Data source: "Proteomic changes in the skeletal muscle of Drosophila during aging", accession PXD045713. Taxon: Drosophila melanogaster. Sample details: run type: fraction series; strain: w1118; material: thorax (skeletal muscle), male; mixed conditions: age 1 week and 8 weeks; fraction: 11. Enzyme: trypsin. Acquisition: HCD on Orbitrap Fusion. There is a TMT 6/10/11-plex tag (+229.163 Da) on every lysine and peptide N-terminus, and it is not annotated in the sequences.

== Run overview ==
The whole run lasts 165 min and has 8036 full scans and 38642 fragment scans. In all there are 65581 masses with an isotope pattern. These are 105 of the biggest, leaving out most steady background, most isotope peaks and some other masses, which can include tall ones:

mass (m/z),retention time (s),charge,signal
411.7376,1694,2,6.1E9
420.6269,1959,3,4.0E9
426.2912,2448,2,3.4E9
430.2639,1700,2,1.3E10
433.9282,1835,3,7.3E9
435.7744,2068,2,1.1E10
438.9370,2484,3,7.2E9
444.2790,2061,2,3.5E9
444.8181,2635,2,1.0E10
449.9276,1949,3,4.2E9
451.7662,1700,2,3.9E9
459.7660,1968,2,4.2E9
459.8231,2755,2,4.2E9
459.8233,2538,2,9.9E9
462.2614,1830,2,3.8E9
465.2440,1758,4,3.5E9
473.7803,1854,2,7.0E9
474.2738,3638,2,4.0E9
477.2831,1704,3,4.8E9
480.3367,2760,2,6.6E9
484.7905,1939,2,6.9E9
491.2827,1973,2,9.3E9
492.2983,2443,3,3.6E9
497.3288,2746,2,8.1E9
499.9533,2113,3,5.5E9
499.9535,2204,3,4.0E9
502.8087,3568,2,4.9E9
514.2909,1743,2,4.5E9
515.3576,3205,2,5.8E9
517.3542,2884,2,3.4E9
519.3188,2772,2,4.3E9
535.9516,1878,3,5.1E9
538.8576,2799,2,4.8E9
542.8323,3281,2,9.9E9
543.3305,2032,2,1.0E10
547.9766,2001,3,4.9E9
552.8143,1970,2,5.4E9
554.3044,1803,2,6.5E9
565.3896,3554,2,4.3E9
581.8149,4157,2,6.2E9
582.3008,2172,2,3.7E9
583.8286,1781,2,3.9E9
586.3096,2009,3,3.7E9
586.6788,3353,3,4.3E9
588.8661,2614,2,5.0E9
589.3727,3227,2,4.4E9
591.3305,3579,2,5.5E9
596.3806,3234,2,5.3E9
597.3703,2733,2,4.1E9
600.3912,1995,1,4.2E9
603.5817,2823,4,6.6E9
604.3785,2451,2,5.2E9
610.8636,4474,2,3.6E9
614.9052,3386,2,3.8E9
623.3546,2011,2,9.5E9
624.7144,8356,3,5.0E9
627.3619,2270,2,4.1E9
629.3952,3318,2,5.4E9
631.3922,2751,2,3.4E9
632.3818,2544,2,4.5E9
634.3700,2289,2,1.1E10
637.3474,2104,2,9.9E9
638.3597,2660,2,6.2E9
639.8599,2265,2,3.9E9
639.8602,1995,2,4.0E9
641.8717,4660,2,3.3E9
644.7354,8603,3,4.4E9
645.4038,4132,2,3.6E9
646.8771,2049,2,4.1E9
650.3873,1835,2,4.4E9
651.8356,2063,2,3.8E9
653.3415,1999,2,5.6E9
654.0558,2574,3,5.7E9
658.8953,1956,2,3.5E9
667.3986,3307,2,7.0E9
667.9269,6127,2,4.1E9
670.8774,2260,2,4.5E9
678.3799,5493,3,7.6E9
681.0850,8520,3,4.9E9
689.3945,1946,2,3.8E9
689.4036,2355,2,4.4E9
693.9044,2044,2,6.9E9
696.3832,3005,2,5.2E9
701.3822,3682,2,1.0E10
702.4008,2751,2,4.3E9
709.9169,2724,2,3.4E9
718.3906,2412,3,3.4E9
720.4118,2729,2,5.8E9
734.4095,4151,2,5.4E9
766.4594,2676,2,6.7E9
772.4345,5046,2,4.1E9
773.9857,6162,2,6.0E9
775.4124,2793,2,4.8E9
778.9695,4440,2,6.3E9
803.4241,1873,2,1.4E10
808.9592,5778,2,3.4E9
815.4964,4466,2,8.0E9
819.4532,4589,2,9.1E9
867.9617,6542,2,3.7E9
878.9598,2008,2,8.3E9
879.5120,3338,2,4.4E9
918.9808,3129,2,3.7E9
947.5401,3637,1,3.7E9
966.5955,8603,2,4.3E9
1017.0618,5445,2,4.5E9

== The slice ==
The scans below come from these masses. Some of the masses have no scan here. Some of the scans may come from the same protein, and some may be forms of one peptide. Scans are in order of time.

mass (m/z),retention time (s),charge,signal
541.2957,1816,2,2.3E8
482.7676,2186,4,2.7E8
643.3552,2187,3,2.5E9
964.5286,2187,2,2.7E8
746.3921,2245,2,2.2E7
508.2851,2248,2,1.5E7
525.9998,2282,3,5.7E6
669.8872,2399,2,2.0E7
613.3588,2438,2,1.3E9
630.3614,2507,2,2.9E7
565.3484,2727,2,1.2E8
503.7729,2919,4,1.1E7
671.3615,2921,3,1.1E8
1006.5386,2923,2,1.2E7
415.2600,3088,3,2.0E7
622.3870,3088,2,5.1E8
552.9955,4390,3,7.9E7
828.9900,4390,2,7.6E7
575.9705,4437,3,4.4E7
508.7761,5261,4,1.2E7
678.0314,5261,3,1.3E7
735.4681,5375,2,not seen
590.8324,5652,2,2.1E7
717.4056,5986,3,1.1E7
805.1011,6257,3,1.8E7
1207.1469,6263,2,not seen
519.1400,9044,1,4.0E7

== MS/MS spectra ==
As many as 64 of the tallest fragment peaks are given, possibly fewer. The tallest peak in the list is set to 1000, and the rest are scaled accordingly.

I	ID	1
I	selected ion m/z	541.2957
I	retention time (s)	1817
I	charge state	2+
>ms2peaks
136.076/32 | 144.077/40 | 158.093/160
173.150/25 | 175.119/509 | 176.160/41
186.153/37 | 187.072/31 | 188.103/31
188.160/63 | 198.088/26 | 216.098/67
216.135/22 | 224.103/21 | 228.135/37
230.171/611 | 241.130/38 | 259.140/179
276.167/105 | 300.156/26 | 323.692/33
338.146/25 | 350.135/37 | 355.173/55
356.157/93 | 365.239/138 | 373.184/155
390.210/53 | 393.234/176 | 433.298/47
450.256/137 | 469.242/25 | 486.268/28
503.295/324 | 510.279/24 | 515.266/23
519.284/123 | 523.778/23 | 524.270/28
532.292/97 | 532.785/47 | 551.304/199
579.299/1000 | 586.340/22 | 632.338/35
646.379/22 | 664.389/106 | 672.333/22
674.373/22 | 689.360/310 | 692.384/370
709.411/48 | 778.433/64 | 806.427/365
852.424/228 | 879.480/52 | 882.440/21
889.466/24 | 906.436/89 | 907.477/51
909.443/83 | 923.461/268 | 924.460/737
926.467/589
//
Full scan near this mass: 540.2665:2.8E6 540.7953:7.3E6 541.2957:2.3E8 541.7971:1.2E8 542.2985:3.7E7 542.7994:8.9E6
Peptide call: YGEINTR
Posterior probability: 99%
Peak labels:
* 136.08 = imm. Y
* 158.09 = y1-NH3+
* 175.12 = y1+
* 187.07 = internal-GE
* 188.10 = internal-NT-CO
* 198.09 = internal-NT-H2O
* 216.10 = internal-NT
* 228.14 = internal-IN
* 230.17 = whole tag
* 259.14 = y2-NH3+
* 276.17 = y2+
* 300.16 = internal-GEI
* 365.24 = a1+
* 373.18 = y3-NH3+
* 390.21 = y3+
* 393.23 = b1+
* 450.26 = b2+
* 486.27 = y4-NH3+
* 503.30 = y4+
* 532.29 = precursor-H2O++
* 532.79 = precursor-NH3++
* 551.30 = a3+
* 579.30 = b3+
* 632.34 = y5+
* 664.39 = a4+
* 672.33 = y6-NH3+
* 674.37 = b4-H2O+
* 689.36 = y6+
* 692.38 = b4+
* 778.43 = a5+
* 806.43 = b5+
* 879.48 = a6+
* 889.47 = b6-H2O+
* 907.48 = b6+

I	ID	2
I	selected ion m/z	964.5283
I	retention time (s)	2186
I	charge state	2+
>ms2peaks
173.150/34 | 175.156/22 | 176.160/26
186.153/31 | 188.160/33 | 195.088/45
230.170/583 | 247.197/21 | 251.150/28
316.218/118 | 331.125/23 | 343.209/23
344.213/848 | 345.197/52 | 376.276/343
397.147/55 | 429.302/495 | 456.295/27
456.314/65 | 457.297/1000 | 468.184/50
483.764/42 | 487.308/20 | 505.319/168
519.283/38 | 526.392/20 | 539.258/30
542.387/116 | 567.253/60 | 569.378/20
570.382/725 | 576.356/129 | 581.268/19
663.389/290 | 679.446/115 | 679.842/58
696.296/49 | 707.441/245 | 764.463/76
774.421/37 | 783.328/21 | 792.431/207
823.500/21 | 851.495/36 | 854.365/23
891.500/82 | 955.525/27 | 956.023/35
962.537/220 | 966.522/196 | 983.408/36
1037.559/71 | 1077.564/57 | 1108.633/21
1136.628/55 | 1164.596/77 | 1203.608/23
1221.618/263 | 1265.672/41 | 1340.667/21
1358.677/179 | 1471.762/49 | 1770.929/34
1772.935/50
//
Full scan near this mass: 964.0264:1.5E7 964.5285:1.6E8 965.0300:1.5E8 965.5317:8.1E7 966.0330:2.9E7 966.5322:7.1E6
Peptide call: NIIHGSDAVESAEK
Posterior probability: 99%
Peak labels:
* 195.09 = internal-HG
* 230.17 = whole tag
* 251.15 = internal-IH
* 316.22 = a1+
* 331.13 = internal-GSDA
* 344.21 = b1+
* 376.28 = y1+
* 397.15 = internal-HGSD
* 429.30 = a2+
* 457.30 = b2+
* 483.76 = b7++
* 487.31 = y2-H2O+
* 505.32 = y2+
* 519.28 = b8++
* 542.39 = a3+
* 570.38 = b3+
* 576.36 = y3+
* 663.39 = y4+
* 679.45 = a4+
* 679.84 = y11++
* 707.44 = b4+
* 764.46 = b5+
* 774.42 = y5-H2O+
* 792.43 = y5+
* 823.50 = a6+
* 851.50 = b6+
* 891.50 = y6+
* 955.53 = precursor-H2O++
* 956.02 = precursor-NH3++
* 962.54 = y7+
* 966.52 = b7+
* 1037.56 = b8+
* 1077.56 = y8+
* 1108.63 = a9+
* 1136.63 = b9+
* 1164.60 = y9+
* 1203.61 = y10-H2O+
* 1221.62 = y10+
* 1265.67 = b10+
* 1340.67 = y11-H2O+
* 1358.68 = y11+
* 1471.76 = y12+

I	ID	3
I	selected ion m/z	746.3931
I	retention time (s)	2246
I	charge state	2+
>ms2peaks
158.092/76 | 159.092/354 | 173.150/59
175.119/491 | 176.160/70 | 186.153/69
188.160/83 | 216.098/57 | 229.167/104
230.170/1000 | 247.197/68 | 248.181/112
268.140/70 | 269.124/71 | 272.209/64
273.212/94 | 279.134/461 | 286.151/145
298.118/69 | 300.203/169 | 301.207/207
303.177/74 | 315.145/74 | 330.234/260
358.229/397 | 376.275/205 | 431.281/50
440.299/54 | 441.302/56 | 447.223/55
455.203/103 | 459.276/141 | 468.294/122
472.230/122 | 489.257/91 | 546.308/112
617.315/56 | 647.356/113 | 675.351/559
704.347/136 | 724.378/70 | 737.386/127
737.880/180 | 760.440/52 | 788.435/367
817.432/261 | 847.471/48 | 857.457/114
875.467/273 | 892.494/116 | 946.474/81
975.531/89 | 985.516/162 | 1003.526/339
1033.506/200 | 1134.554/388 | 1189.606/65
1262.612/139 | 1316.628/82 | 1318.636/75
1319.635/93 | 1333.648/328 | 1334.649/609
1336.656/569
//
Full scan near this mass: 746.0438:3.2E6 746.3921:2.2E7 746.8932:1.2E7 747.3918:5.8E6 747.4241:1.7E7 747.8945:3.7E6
Peptide call: QTSELSQWQR
Posterior probability: 99%
Peak labels:
* 158.09 = y1-NH3+
* 159.09 = imm. W
* 175.12 = y1+
* 216.10 = internal-SQ
* 230.17 = whole tag
* 286.15 = y2-NH3+
* 303.18 = y2+
* 315.15 = internal-QW
* 330.23 = a1+
* 358.23 = b1+
* 431.28 = a2+
* 459.28 = b2+
* 472.23 = y3-NH3+
* 489.26 = y3+
* 546.31 = b3+
* 617.32 = y4+
* 647.36 = a4+
* 675.35 = b4+
* 704.35 = y5+
* 737.39 = precursor-H2O++
* 737.88 = precursor-NH3++
* 760.44 = a5+
* 788.44 = b5+
* 817.43 = y6+
* 847.47 = a6+
* 857.46 = b6-H2O+
* 875.47 = b6+
* 946.47 = y7+
* 975.53 = a7+
* 985.52 = b7-H2O+
* 1003.53 = b7+
* 1033.51 = y8+
* 1134.55 = y9+
* 1189.61 = b8+

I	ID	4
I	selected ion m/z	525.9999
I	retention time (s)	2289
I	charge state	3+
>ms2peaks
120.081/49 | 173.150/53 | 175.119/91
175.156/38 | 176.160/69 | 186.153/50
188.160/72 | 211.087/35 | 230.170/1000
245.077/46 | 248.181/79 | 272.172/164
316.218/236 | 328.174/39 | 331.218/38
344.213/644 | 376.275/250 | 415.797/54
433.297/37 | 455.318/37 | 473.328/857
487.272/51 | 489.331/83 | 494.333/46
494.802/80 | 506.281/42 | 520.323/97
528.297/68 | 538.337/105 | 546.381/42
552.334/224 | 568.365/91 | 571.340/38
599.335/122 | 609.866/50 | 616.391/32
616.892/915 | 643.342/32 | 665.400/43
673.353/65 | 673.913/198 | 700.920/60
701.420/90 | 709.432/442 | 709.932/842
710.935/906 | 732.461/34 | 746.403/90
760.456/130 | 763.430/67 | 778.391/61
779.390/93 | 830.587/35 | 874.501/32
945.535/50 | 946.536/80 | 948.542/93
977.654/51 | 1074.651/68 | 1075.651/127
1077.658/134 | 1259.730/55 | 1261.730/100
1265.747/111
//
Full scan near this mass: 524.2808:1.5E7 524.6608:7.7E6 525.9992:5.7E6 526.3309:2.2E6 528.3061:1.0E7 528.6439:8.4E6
Peptide call: NPSAFKPK
Posterior probability: 99%
Peak labels:
* 120.08 = imm. F
* 230.17 = whole tag
* 316.22 = a1+
* 344.21 = b1+
* 376.28 = y1+
* 415.80 = y3++
* 455.32 = y2-H2O+
* 473.33 = y2+
* 489.33 = y4++
* 520.32 = precursor-NH3+++
* 528.30 = b3+
* 552.33 = b6++
* 568.37 = y6++
* 571.34 = a4+
* 599.34 = b4+
* 616.89 = y7++
* 746.40 = b5+
* 760.46 = internal-PSAFK
* 830.59 = y3+
* 977.65 = y4+

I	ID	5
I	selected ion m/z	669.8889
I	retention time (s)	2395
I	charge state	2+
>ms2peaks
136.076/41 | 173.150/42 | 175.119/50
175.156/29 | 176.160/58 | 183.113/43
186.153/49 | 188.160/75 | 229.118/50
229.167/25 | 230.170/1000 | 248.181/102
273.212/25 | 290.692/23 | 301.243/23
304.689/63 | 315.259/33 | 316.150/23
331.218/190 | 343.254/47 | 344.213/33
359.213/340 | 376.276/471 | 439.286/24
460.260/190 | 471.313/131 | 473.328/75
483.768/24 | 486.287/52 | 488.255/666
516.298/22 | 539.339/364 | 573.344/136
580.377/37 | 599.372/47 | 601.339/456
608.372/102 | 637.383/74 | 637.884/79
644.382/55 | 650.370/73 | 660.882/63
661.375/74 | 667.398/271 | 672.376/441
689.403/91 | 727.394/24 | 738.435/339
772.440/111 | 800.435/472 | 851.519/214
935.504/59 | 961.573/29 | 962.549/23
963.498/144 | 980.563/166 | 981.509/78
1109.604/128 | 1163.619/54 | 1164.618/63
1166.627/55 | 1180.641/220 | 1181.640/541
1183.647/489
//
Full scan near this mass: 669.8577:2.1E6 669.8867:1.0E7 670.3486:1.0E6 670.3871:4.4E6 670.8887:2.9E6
Peptide call: EELAQYK
Posterior probability: 99%
Peak labels:
* 136.08 = imm. Y
* 230.17 = whole tag
* 331.22 = a1+
* 359.21 = b1+
* 376.28 = y1+
* 460.26 = a2+
* 488.26 = b2+
* 539.34 = y2+
* 573.34 = a3+
* 601.34 = b3+
* 644.38 = a4+
* 650.37 = y3-NH3+
* 660.88 = precursor-H2O++
* 661.38 = precursor-NH3++
* 667.40 = y3+
* 672.38 = b4+
* 738.44 = y4+
* 772.44 = a5+
* 800.44 = b5+
* 851.52 = y5+
* 935.50 = a6+
* 962.55 = y6-H2O+
* 963.50 = b6+
* 980.56 = y6+

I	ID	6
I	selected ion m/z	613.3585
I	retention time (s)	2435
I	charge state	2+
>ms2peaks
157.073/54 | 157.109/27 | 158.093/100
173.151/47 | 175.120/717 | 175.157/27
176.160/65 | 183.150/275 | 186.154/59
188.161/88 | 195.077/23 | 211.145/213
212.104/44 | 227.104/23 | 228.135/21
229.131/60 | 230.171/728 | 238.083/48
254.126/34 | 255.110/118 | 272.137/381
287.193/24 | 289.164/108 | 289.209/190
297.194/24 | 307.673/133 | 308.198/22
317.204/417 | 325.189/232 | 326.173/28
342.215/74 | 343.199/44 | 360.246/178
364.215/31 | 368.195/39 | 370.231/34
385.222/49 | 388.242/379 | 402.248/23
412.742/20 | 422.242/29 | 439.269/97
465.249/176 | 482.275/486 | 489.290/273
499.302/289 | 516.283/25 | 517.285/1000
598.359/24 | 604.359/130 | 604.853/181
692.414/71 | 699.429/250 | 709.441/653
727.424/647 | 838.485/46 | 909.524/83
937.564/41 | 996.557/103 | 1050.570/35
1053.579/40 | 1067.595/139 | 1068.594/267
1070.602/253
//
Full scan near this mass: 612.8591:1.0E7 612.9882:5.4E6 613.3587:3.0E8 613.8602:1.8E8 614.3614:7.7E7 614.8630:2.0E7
Peptide call: SAEPLPLNR
Posterior probability: 99%
Peak labels:
* 157.11 = y1-H2O+
* 158.09 = y1-NH3+
* 175.12 = y1+
* 183.15 = internal-PL-CO
* 211.15 = internal-PL
* 227.10 = internal-EP
* 228.14 = internal-LN
* 230.17 = whole tag
* 272.14 = y2-NH3+
* 289.16 = y2+
* 289.21 = a1+
* 308.20 = internal-PLP
* 317.20 = b1+
* 325.19 = internal-PLN
* 360.25 = a2+
* 370.23 = b2-H2O+
* 385.22 = y3-NH3+
* 388.24 = b2+
* 402.25 = y3+
* 482.28 = y4-NH3+
* 489.29 = a3+
* 499.30 = y4+
* 517.29 = b3+
* 604.36 = precursor-H2O++
* 604.85 = precursor-NH3++
* 692.41 = y6-NH3+
* 699.43 = a5+
* 709.44 = y6+
* 727.42 = b5+
* 838.49 = y7+
* 909.52 = y8+
* 937.56 = b7+

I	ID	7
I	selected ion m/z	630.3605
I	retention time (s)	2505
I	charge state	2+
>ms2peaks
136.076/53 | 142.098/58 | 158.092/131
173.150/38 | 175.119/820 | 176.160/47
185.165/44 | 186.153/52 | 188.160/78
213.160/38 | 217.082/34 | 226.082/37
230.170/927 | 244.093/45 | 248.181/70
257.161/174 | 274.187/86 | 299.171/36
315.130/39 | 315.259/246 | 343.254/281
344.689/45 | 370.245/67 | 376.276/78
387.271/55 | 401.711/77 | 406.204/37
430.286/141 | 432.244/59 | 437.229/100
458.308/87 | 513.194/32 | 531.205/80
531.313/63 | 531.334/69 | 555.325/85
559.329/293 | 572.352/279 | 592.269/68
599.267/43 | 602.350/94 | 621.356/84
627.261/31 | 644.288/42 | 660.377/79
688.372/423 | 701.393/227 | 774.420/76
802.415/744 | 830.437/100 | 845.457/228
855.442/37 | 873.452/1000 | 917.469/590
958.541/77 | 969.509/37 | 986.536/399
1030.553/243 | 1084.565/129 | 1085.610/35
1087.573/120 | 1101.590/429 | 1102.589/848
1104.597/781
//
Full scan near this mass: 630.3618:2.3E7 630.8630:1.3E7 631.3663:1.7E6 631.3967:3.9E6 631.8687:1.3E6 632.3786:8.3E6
Peptide call: LSEENALVR
Posterior probability: 99%
Peak labels:
* 158.09 = y1-NH3+
* 175.12 = y1+
* 185.17 = internal-LV-CO
* 213.16 = internal-LV
* 217.08 = internal-SE
* 226.08 = internal-EN-H2O
* 230.17 = whole tag
* 244.09 = internal-EN
* 257.16 = y2-NH3+
* 274.19 = y2+
* 299.17 = internal-NAL
* 315.13 = internal-ENA
* 315.26 = a1+
* 343.25 = b1+
* 370.25 = y3-NH3+
* 387.27 = y3+
* 430.29 = b2+
* 458.31 = y4+
* 531.33 = a3+
* 555.33 = y5-NH3+
* 559.33 = b3+
* 572.35 = y5+
* 621.36 = precursor-H2O++
* 660.38 = a4+
* 688.37 = b4+
* 701.39 = y6+
* 774.42 = a5+
* 802.42 = b5+
* 830.44 = y7+
* 845.46 = a6+
* 855.44 = b6-H2O+
* 873.45 = b6+
* 917.47 = y8+
* 958.54 = a7+
* 969.51 = b7-NH3+
* 986.54 = b7+
* 1085.61 = b8+

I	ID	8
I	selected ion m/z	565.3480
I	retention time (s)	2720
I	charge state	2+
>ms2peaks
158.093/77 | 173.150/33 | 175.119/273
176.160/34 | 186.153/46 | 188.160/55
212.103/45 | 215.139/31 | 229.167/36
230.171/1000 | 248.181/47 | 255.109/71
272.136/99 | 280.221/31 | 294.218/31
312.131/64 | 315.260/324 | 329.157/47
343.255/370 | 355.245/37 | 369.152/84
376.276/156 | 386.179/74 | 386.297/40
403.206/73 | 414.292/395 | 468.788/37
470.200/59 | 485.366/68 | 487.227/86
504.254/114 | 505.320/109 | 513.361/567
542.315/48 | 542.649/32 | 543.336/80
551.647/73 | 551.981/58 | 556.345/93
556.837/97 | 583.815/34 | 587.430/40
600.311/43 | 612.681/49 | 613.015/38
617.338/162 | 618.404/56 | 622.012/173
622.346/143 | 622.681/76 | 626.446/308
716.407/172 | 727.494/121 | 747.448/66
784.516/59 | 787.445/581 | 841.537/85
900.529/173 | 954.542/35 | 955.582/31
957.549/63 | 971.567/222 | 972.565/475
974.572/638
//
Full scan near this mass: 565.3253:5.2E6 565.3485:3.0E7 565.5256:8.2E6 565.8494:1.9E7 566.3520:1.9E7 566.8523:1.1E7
Peptide call: IAVITGGNR
Posterior probability: 99%
Peak labels:
* 158.09 = y1-NH3+
* 175.12 = y1+
* 215.14 = internal-IT
* 230.17 = whole tag
* 272.14 = y2-NH3+
* 315.26 = a1+
* 329.16 = y3-NH3+
* 343.26 = b1+
* 386.18 = y4-NH3+
* 386.30 = a2+
* 403.21 = y4+
* 414.29 = b2+
* 485.37 = a3+
* 487.23 = y5-NH3+
* 504.25 = y5+
* 513.36 = b3+
* 556.35 = precursor-H2O++
* 556.84 = precursor-NH3++
* 600.31 = y6-NH3+
* 617.34 = y6+
* 626.45 = b4+
* 716.41 = y7+
* 727.49 = b5+
* 784.52 = b6+
* 787.45 = y8+
* 841.54 = b7+
* 955.58 = b8+

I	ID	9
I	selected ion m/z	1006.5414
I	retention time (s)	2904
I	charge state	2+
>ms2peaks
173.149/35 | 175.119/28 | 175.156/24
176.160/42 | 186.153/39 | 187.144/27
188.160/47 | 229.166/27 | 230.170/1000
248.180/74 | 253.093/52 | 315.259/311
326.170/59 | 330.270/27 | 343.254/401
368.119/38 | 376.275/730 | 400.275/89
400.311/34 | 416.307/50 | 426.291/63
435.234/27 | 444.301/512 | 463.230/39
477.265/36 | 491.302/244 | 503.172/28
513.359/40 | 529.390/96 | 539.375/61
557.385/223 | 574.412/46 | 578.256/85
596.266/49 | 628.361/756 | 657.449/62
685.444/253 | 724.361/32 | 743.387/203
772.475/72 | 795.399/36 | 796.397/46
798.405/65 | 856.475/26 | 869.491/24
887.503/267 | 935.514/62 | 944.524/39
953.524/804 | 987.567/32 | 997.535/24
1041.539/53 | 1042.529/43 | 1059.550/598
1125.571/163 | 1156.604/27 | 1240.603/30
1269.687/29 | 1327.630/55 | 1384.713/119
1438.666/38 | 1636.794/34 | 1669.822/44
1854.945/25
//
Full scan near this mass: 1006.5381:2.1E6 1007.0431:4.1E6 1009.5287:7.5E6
Peptide call: ITIQSDGDPIDHDK
Posterior probability: 99%
Peak labels:
* 230.17 = whole tag
* 253.09 = internal-DH
* 315.26 = a1+
* 326.17 = internal-DPI
* 343.25 = b1+
* 368.12 = internal-DHD
* 376.28 = y1+
* 416.31 = a2+
* 426.29 = b2-H2O+
* 444.30 = b2+
* 463.23 = internal-PIDH
* 491.30 = y2+
* 529.39 = a3+
* 539.38 = b3-H2O+
* 557.39 = b3+
* 578.26 = internal-PIDHD
* 628.36 = y3+
* 657.45 = a4+
* 685.44 = b4+
* 743.39 = y4+
* 772.48 = b5+
* 856.48 = y5+
* 869.49 = b6-H2O+
* 887.50 = b6+
* 935.51 = y6-H2O+
* 944.52 = b7+
* 953.52 = y6+
* 997.54 = precursor-H2O++
* 1041.54 = b8-H2O+
* 1042.53 = b8-NH3+
* 1059.55 = b8+
* 1125.57 = y8+
* 1156.60 = b9+
* 1240.60 = y9+
* 1269.69 = b10+
* 1327.63 = y10+
* 1384.71 = b11+
* 1438.67 = y11-NH3+
* 1636.79 = b13+
* 1669.82 = y13+

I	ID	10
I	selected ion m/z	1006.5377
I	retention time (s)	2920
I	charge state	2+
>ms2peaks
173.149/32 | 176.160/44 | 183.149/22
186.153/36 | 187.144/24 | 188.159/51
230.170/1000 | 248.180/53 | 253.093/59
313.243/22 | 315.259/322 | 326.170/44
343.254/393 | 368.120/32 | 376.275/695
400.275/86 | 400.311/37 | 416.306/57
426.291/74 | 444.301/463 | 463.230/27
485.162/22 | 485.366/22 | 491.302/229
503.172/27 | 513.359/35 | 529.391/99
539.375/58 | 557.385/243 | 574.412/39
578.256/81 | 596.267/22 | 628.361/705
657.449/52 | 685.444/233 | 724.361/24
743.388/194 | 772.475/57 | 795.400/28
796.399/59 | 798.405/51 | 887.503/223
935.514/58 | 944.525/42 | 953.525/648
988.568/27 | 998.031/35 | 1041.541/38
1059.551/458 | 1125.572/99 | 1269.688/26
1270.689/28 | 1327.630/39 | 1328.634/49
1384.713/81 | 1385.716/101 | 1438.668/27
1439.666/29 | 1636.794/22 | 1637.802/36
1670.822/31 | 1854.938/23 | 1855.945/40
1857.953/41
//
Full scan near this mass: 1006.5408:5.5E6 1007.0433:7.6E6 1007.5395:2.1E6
Same precursor as scan 9 and at about the same time. Recurring here: that scan's b13+, y1+, y2+, y3+, y4+, y6+, y8+ and y10+.
Peptide call: ITIQSDGDPIDHDK
Posterior probability: 99%
Peak labels:
* 230.17 = whole tag
* 253.09 = internal-DH
* 315.26 = a1+
* 326.17 = internal-DPI
* 343.25 = b1+
* 368.12 = internal-DHD
* 376.28 = y1+
* 416.31 = a2+
* 426.29 = b2-H2O+
* 444.30 = b2+
* 463.23 = internal-PIDH
* 491.30 = y2+
* 529.39 = a3+
* 539.38 = b3-H2O+
* 557.39 = b3+
* 578.26 = internal-PIDHD
* 628.36 = y3+
* 657.45 = a4+
* 685.44 = b4+
* 743.39 = y4+
* 772.48 = b5+
* 887.50 = b6+
* 935.51 = y6-H2O+
* 944.53 = b7+
* 953.53 = y6+
* 998.03 = precursor-NH3++
* 1041.54 = b8-H2O+
* 1059.55 = b8+
* 1125.57 = y8+
* 1269.69 = b10+
* 1270.69 = b10+ isotope
* 1327.63 = y10+
* 1328.63 = y10+ isotope
* 1384.71 = b11+
* 1385.72 = b11+ isotope
* 1438.67 = y11-NH3+
* 1439.67 = y11-NH3+ isotope
* 1636.79 = b13+
* 1637.80 = b13+ isotope

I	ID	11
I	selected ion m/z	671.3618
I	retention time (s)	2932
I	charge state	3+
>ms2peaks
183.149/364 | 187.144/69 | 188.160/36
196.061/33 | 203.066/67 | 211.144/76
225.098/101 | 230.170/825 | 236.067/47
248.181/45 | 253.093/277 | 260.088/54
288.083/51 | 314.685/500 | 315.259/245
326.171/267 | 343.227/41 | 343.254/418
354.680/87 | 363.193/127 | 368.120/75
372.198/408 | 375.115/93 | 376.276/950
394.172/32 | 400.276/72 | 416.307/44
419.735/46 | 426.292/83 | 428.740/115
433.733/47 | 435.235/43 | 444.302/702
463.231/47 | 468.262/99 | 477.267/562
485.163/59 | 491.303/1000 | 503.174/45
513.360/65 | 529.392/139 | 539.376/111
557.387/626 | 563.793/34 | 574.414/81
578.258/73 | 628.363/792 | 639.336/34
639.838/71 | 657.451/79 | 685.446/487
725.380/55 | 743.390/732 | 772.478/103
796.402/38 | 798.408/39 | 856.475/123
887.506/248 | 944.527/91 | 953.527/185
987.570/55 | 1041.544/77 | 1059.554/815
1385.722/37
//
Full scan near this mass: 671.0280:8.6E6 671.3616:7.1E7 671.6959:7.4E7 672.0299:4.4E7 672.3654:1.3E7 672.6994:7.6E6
The same neutral mass as scan 10, at another charge and at about the same time. The peaks in common include scan 10's b6+, b7+, b8+, y1+, y2+, y3+, y4+ and y6+.
Peptide call: ITIQSDGDPIDHDK
Posterior probability: 99%
Peak labels:
* 183.15 = internal-PI-CO
* 203.07 = internal-SD
* 211.14 = internal-PI
* 225.10 = internal-DH-CO
* 230.17 = whole tag
* 253.09 = internal-DH
* 260.09 = internal-SDG
* 288.08 = internal-DGD
* 314.69 = y3++
* 315.26 = a1+
* 326.17 = internal-DPI
* 343.25 = b1+
* 363.19 = y4-H2O++
* 368.12 = internal-DHD
* 372.20 = y4++
* 375.12 = internal-SDGD
* 376.28 = y1+
* 416.31 = a2+
* 419.74 = y5-H2O++
* 426.29 = b2-H2O+
* 428.74 = y5++
* 444.30 = b2+
* 463.23 = internal-PIDH
* 468.26 = y6-H2O++
* 477.27 = y6++
* 491.30 = y2+
* 529.39 = a3+
* 539.38 = b3-H2O+
* 557.39 = b3+
* 578.26 = internal-PIDHD
* 628.36 = y3+
* 657.45 = a4+
* 685.45 = b4+
* 725.38 = y4-H2O+
* 743.39 = y4+
* 772.48 = b5+
* 856.48 = y5+
* 887.51 = b6+
* 944.53 = b7+
* 953.53 = y6+
* 1041.54 = b8-H2O+
* 1059.55 = b8+

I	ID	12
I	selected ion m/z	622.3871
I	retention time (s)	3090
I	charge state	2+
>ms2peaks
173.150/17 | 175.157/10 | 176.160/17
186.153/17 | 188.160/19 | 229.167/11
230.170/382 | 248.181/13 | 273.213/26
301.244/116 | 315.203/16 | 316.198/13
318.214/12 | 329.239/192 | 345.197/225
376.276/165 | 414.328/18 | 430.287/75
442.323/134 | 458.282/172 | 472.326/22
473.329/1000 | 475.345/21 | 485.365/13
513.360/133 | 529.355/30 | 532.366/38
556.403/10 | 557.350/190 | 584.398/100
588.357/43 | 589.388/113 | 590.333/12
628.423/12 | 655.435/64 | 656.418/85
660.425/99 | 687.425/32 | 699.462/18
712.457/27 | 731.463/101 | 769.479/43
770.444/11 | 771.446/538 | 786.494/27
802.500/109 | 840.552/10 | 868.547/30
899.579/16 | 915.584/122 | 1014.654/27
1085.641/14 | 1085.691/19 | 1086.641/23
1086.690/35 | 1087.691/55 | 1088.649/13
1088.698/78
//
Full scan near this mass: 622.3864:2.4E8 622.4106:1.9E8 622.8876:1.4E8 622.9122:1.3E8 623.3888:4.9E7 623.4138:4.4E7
Peptide call: DIVVDPK
Posterior probability: 99%
Peak labels:
* 230.17 = whole tag
* 345.20 = b1+
* 376.28 = y1+
* 430.29 = a2+
* 458.28 = b2+
* 473.33 = y2+
* 529.36 = a3+
* 557.35 = b3+
* 588.36 = y3+
* 628.42 = a4+
* 656.42 = b4+
* 687.43 = y4+
* 771.45 = b5+
* 786.49 = y5+
* 899.58 = y6+

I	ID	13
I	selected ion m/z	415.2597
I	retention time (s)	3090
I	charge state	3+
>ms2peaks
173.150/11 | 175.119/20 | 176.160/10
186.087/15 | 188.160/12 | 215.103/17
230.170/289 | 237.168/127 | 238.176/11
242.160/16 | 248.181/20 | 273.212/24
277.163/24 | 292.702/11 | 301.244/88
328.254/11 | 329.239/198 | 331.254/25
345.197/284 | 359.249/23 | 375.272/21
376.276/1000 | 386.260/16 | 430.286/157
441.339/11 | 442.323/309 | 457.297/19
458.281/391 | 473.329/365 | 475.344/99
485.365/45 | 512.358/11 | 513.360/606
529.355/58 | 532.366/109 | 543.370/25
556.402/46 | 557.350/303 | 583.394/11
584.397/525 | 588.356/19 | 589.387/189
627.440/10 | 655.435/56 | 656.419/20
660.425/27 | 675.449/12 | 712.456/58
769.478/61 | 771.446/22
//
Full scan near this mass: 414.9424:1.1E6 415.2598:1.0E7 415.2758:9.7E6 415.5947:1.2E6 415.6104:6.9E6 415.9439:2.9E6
Same neutral mass as scan 12, at another charge and at about the same time. Recurring here: scan 12's b1+, b2+, b3+, b4+, b5+, y1+, y2+ and y3+.
Peptide call: DIVVDPK
Posterior probability: 99%
Peak labels:
* 215.10 = internal-VD
* 230.17 = whole tag
* 237.17 = y2++
* 345.20 = b1+
* 359.25 = y1-NH3+
* 376.28 = y1+
* 430.29 = a2+
* 458.28 = b2+
* 473.33 = y2+
* 529.36 = a3+
* 557.35 = b3+
* 588.36 = y3+
* 656.42 = b4+
* 771.45 = b5+

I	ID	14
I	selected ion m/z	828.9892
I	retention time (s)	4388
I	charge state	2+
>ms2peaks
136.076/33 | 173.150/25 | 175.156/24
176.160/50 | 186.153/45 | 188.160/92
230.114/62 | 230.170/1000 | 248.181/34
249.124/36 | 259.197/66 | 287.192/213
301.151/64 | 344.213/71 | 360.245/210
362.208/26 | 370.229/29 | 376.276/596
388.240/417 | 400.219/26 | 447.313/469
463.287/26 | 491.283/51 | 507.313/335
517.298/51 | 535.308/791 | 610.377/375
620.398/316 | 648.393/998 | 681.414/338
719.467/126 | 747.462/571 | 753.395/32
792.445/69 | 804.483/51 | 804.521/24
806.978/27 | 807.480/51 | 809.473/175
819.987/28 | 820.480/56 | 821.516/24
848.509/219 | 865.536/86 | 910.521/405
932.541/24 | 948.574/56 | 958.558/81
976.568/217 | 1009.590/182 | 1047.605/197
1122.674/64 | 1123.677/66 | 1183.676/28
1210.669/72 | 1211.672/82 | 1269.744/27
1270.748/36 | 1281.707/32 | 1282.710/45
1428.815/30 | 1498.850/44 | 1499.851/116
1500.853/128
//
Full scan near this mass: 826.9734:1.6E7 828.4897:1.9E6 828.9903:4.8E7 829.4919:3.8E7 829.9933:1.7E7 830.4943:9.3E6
Peptide call: GTFLVTQAYAK
Posterior probability: 99%
Peak labels:
* 136.08 = imm. Y
* 230.11 = internal-TQ
* 230.17 = whole tag
* 249.12 = internal-TF
* 259.20 = a1+
* 287.19 = b1+
* 301.15 = internal-TQA
* 360.25 = a2+
* 362.21 = internal-TFL
* 370.23 = b2-H2O+
* 376.28 = y1+
* 388.24 = b2+
* 400.22 = internal-VTQA
* 447.31 = y2+
* 507.31 = a3+
* 517.30 = b3-H2O+
* 535.31 = b3+
* 610.38 = y3+
* 620.40 = a4+
* 648.39 = b4+
* 681.41 = y4+
* 719.47 = a5+
* 747.46 = b5+
* 792.45 = y5-NH3+
* 809.47 = y5+
* 819.99 = precursor-H2O++
* 820.48 = precursor-NH3++
* 848.51 = b6+
* 910.52 = y6+
* 948.57 = a7+
* 958.56 = b7-H2O+
* 976.57 = b7+
* 1009.59 = y7+
* 1047.61 = b8+
* 1122.67 = y8+
* 1123.68 = y8+ isotope
* 1210.67 = b9+
* 1211.67 = b9+ isotope
* 1269.74 = y9+
* 1270.75 = y9+ isotope
* 1281.71 = b10+
* 1282.71 = b10+ isotope

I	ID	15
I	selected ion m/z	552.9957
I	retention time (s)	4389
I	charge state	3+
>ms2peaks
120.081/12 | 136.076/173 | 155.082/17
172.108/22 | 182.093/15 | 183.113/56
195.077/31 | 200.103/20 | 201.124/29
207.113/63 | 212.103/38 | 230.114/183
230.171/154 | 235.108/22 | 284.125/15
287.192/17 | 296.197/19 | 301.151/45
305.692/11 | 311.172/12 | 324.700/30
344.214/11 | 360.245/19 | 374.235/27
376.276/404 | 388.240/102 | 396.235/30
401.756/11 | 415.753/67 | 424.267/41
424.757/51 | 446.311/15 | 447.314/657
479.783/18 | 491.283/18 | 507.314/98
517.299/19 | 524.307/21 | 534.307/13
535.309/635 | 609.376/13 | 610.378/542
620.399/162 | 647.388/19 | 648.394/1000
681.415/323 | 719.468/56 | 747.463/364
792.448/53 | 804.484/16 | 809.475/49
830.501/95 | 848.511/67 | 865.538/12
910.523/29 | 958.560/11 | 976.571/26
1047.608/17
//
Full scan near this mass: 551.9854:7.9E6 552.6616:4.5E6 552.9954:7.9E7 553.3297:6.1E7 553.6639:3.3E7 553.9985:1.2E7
Same neutral mass as scan 14, at another charge and at about the same time. The peaks in common include that scan's b7+, b8+, y1+, y2+, y3+, y4+, y5+ and y6+.
Peptide call: GTFLVTQAYAK
Posterior probability: 99%
Peak labels:
* 120.08 = imm. F
* 136.08 = imm. Y
* 172.11 = internal-QA-CO
* 183.11 = internal-VT-H2O
* 200.10 = internal-QA
* 201.12 = internal-VT
* 207.11 = internal-AY-CO
* 212.10 = internal-TQ-H2O
* 230.11 = internal-TQ
* 230.17 = whole tag
* 235.11 = internal-AY
* 287.19 = b1+
* 301.15 = internal-TQA
* 305.69 = y3++
* 360.25 = a2+
* 376.28 = y1+
* 388.24 = b2+
* 447.31 = y2+
* 507.31 = a3+
* 517.30 = b3-H2O+
* 535.31 = b3+
* 610.38 = y3+
* 620.40 = a4+
* 648.39 = b4+
* 681.42 = y4+
* 719.47 = a5+
* 747.46 = b5+
* 792.45 = y5-NH3+
* 809.48 = y5+
* 830.50 = b6-H2O+
* 848.51 = b6+
* 910.52 = y6+
* 958.56 = b7-H2O+
* 976.57 = b7+
* 1047.61 = b8+

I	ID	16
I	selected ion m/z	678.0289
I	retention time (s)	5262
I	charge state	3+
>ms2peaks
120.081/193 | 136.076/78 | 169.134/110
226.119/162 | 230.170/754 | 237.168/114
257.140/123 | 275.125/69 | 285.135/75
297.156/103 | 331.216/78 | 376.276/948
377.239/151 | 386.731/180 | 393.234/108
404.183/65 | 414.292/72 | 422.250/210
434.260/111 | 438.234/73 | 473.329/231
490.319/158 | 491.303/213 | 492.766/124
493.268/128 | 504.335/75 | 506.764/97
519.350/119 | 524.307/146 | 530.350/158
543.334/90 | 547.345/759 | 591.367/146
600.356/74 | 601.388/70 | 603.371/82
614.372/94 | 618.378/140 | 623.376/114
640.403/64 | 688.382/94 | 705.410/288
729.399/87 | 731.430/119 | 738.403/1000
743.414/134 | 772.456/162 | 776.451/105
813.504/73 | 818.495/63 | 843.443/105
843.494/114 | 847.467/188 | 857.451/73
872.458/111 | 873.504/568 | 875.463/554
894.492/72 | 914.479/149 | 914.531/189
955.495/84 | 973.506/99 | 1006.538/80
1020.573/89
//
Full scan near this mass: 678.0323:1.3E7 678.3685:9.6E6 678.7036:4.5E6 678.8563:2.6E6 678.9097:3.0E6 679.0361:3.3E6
Peptide call: FFVDHHFPVWDK
Posterior probability: 90%
Peak labels:
* 120.08 = imm. F
* 230.17 = whole tag
* 376.28 = y1+
* 377.24 = b1+
* 438.23 = b5++
* 491.30 = y2+
* 506.76 = b6++
* 524.31 = b2+
* 623.38 = b3+
* 738.40 = b4+
* 776.45 = y4+
* 847.47 = a5+
* 857.45 = b5-H2O+
* 873.50 = y5+
* 875.46 = b5+
* 1020.57 = y6+

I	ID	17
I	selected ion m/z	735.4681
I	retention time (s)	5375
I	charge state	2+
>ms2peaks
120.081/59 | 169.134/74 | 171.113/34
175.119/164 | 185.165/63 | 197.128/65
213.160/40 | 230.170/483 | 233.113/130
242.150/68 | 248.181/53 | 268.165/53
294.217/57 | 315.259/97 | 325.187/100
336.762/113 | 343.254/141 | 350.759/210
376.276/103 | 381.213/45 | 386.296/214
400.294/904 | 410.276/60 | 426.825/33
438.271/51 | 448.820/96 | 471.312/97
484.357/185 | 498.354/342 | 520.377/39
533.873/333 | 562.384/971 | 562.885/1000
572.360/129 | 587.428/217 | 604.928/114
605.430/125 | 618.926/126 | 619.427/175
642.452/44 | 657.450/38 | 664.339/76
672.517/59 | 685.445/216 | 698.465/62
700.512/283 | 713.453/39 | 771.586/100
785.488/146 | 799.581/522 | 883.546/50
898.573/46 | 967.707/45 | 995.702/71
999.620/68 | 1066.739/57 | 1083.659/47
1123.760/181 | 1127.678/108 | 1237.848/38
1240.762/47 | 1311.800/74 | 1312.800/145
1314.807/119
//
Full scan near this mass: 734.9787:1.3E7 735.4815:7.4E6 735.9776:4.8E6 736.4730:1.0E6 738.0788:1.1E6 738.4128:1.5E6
Peptide call: LQTLPTVTLVR
Posterior probability: 90%
Peak labels:
* 175.12 = y1+
* 230.17 = whole tag
* 315.26 = a1+
* 343.25 = b1+
* 471.31 = b2+
* 572.36 = b3+
* 657.45 = a4+
* 685.45 = b4+
* 785.49 = y7+
* 883.55 = b6+
* 898.57 = y8+
* 999.62 = y9+
* 1083.66 = b8+
* 1127.68 = y10+

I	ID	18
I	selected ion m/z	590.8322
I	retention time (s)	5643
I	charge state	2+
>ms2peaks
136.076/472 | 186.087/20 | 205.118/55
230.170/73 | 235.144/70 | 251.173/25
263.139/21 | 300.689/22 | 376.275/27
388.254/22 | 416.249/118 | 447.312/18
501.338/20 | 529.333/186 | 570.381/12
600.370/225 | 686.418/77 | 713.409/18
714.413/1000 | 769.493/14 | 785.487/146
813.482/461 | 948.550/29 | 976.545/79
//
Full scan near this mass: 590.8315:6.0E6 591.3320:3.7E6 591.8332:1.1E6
Peptide call: WIANVYVS
Posterior probability: 85%
Close rivals: something else - 15%
Peak labels:
* 136.08 = imm. Y
* 186.09 = internal-AN
* 205.12 = y2+
* 230.17 = whole tag
* 235.14 = internal-VY-CO
* 263.14 = internal-VY
* 388.25 = a1+
* 416.25 = b1+
* 501.34 = a2+
* 529.33 = b2+
* 600.37 = b3+
* 686.42 = a4+
* 714.41 = b4+
* 785.49 = a5+
* 813.48 = b5+
* 948.55 = a6+
* 976.55 = b6+

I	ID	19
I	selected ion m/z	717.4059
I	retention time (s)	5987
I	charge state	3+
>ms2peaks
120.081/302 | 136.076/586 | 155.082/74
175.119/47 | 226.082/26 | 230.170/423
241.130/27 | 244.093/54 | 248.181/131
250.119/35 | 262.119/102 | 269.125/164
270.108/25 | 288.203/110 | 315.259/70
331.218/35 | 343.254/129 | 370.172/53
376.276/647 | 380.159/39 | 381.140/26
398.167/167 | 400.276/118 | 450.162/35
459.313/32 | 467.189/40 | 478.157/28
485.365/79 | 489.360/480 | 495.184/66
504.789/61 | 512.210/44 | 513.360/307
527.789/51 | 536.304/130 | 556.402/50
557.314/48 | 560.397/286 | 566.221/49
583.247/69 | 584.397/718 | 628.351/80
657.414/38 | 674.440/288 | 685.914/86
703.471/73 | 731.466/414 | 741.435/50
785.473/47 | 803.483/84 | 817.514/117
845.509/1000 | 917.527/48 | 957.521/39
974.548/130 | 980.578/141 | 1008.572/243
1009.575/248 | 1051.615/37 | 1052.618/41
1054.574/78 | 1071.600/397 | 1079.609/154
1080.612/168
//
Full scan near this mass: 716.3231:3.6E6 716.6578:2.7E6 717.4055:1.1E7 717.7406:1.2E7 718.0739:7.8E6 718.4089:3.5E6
Peptide call: IGLAFNYAPGNENALK
Posterior probability: 99%
Peak labels:
* 120.08 = imm. F
* 136.08 = imm. Y
* 155.08 = internal-PG
* 226.08 = internal-NE-H2O
* 230.17 = whole tag
* 244.09 = internal-NE
* 262.12 = internal-FN
* 269.13 = internal-PGN
* 315.26 = a1+
* 343.25 = b1+
* 376.28 = y1+
* 398.17 = internal-PGNE
* 400.28 = b2+
* 485.37 = a3+
* 489.36 = y2+
* 512.21 = internal-PGNEN
* 513.36 = b3+
* 527.79 = y8-NH3++
* 536.30 = y8++
* 556.40 = a4+
* 560.40 = y3+
* 583.25 = internal-PGNENA
* 584.40 = b4+
* 657.41 = y4-NH3+
* 674.44 = y4+
* 703.47 = a5+
* 731.47 = b5+
* 785.47 = y5-H2O+
* 803.48 = y5+
* 817.51 = a6+
* 845.51 = b6+
* 917.53 = y6+
* 957.52 = y7-NH3+
* 974.55 = y7+
* 980.58 = a7+
* 1008.57 = b7+
* 1009.58 = b7+ isotope
* 1051.62 = a8+
* 1052.62 = a8+ isotope
* 1054.57 = y8-NH3+
* 1071.60 = y8+
* 1079.61 = b8+
* 1080.61 = b8+ isotope

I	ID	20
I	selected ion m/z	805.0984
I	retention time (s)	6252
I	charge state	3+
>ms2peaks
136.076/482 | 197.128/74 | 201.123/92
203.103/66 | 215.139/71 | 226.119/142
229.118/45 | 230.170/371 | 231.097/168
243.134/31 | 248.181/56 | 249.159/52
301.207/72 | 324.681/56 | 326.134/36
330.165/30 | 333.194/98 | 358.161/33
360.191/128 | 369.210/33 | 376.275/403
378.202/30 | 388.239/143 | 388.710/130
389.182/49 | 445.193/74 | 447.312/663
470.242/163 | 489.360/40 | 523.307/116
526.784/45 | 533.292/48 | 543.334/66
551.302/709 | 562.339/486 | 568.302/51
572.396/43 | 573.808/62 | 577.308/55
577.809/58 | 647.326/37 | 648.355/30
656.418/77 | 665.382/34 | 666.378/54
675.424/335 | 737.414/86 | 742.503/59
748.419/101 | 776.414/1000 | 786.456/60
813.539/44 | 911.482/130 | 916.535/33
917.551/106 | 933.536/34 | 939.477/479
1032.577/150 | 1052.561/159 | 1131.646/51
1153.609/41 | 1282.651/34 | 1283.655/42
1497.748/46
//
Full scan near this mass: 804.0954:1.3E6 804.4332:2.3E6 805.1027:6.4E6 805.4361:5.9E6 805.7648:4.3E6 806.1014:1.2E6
Peptide call: ASYPQYITEVDIEIDAK
Posterior probability: 99%
Peak labels:
* 136.08 = imm. Y
* 197.13 = internal-IT-H2O
* 201.12 = internal-EV-CO
* 203.10 = internal-TE-CO
* 215.14 = internal-IT
* 226.12 = internal-PQ
* 229.12 = internal-EV
* 230.17 = whole tag
* 231.10 = internal-TE
* 243.13 = internal-IE
* 301.21 = b1+
* 330.17 = internal-TEV
* 358.16 = internal-DIE
* 360.19 = internal-YIT-H2O
* 376.28 = y1+
* 378.20 = internal-YIT
* 388.24 = b2+
* 389.18 = internal-YPQ
* 445.19 = internal-TEVD
* 447.31 = y2+
* 523.31 = a3+
* 533.29 = b3-H2O+
* 551.30 = b3+
* 562.34 = y3+
* 648.36 = b4+
* 675.42 = y4+
* 748.42 = a5+
* 776.41 = b5+
* 786.46 = y5-H2O+
* 911.48 = a6+
* 917.55 = y6+
* 939.48 = b6+
* 1032.58 = y7+
* 1052.56 = b7+
* 1131.65 = y8+
* 1153.61 = b8+
* 1282.65 = b9+
* 1283.66 = b9+ isotope

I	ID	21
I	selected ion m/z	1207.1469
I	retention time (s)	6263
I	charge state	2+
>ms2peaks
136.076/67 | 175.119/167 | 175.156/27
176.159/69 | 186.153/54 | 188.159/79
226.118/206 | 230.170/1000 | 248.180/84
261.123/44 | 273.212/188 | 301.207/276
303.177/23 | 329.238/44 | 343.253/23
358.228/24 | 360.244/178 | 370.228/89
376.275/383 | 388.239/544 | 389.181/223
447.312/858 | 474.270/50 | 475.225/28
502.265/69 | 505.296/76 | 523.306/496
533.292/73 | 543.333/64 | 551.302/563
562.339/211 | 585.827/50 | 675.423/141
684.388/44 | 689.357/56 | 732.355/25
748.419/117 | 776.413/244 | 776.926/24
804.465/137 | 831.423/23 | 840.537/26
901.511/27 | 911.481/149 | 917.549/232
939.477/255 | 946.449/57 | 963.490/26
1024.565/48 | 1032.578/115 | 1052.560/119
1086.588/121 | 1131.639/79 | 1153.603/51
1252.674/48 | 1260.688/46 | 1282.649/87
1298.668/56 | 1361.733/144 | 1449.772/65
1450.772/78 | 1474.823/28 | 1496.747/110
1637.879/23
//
The same neutral mass as scan 20, at another charge and at about the same time. The peaks in common include that scan's b9+, y1+, y2+, y3+, y4+, y6+, y7+ and y8+.
Peptide call: ASYPQYITEVDIEIDAK
Posterior probability: 99%
Peak labels:
* 136.08 = imm. Y
* 226.12 = internal-PQ
* 230.17 = whole tag
* 261.12 = internal-YP
* 273.21 = a1+
* 301.21 = b1+
* 360.24 = a2+
* 370.23 = b2-H2O+
* 376.28 = y1+
* 388.24 = b2+
* 389.18 = internal-YPQ
* 447.31 = y2+
* 502.27 = internal-PQYI
* 523.31 = a3+
* 533.29 = b3-H2O+
* 551.30 = b3+
* 562.34 = y3+
* 675.42 = y4+
* 732.36 = internal-PQYITE
* 748.42 = a5+
* 776.41 = b5+
* 804.47 = y5+
* 911.48 = a6+
* 917.55 = y6+
* 939.48 = b6+
* 1024.57 = a7+
* 1032.58 = y7+
* 1052.56 = b7+
* 1131.64 = y8+
* 1153.60 = b8+
* 1260.69 = y9+
* 1282.65 = b9+
* 1361.73 = y10+
* 1474.82 = y11+
* 1496.75 = b11+
* 1637.88 = y12+

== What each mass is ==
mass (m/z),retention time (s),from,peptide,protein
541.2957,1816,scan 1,YGEINTR,cora
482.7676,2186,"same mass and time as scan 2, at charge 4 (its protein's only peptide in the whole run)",NIIHGSDAVESAEK,awd (rests on one peptide)
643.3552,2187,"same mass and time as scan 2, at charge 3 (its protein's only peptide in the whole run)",NIIHGSDAVESAEK,awd (rests on one peptide)
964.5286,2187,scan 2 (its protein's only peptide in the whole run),NIIHGSDAVESAEK,awd (rests on one peptide)
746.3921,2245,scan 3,QTSELSQWQR,Liprin-alpha
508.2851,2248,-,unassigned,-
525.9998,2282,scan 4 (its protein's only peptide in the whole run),NPSAFKPK,mip120 (rests on one peptide)
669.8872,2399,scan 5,EELAQYK,Liprin-alpha
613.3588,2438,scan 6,SAEPLPLNR,trol
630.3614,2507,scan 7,LSEENALVR,Liprin-alpha
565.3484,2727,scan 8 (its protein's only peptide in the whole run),IAVITGGNR,Ppdh (rests on one peptide)
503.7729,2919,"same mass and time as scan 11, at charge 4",ITIQSDGDPIDHDK,cora
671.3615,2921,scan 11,ITIQSDGDPIDHDK,cora
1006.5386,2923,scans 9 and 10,ITIQSDGDPIDHDK,cora
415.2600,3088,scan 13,DIVVDPK,cora
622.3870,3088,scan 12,DIVVDPK,cora
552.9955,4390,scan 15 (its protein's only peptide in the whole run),GTFLVTQAYAK,CG3603-PA (B4F631) (rests on one peptide)
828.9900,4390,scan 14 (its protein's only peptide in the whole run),GTFLVTQAYAK,CG3603-PA (B4F631) (rests on one peptide)
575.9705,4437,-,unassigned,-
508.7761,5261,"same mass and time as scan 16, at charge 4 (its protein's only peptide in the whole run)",FFVDHHFPVWDK,Jheh3 (rests on one peptide)
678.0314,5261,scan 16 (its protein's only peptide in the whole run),FFVDHHFPVWDK,Jheh3 (rests on one peptide)
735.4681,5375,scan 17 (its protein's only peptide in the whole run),LQTLPTVTLVR,MED1 (rests on one peptide)
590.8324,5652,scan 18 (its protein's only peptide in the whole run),WIANVYVS,Tpp (rests on one peptide)
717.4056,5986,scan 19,IGLAFNYAPGNENALK,cora
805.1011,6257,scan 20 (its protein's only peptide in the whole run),ASYPQYITEVDIEIDAK,GH11711p (Q9VKT1) (rests on one peptide)
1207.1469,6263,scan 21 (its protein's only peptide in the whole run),ASYPQYITEVDIEIDAK,GH11711p (Q9VKT1) (rests on one peptide)
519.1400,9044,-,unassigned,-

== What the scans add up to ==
- Scans 1, 9, 10, 11, 12, 13 and 19: 4 peptides of Protein 4.1 homolog (cora, Q9V8R9). These scans cover residues 605-620, 930-936, 1119-1125 and 1657-1670 of its 1698 residues.
- Scans 3, 5 and 7: 3 peptides of Liprin-alpha, isoform E (Liprin-alpha, M9PCD4). These scans cover residues 196-202, 269-278 and 575-583 of its 1214 residues.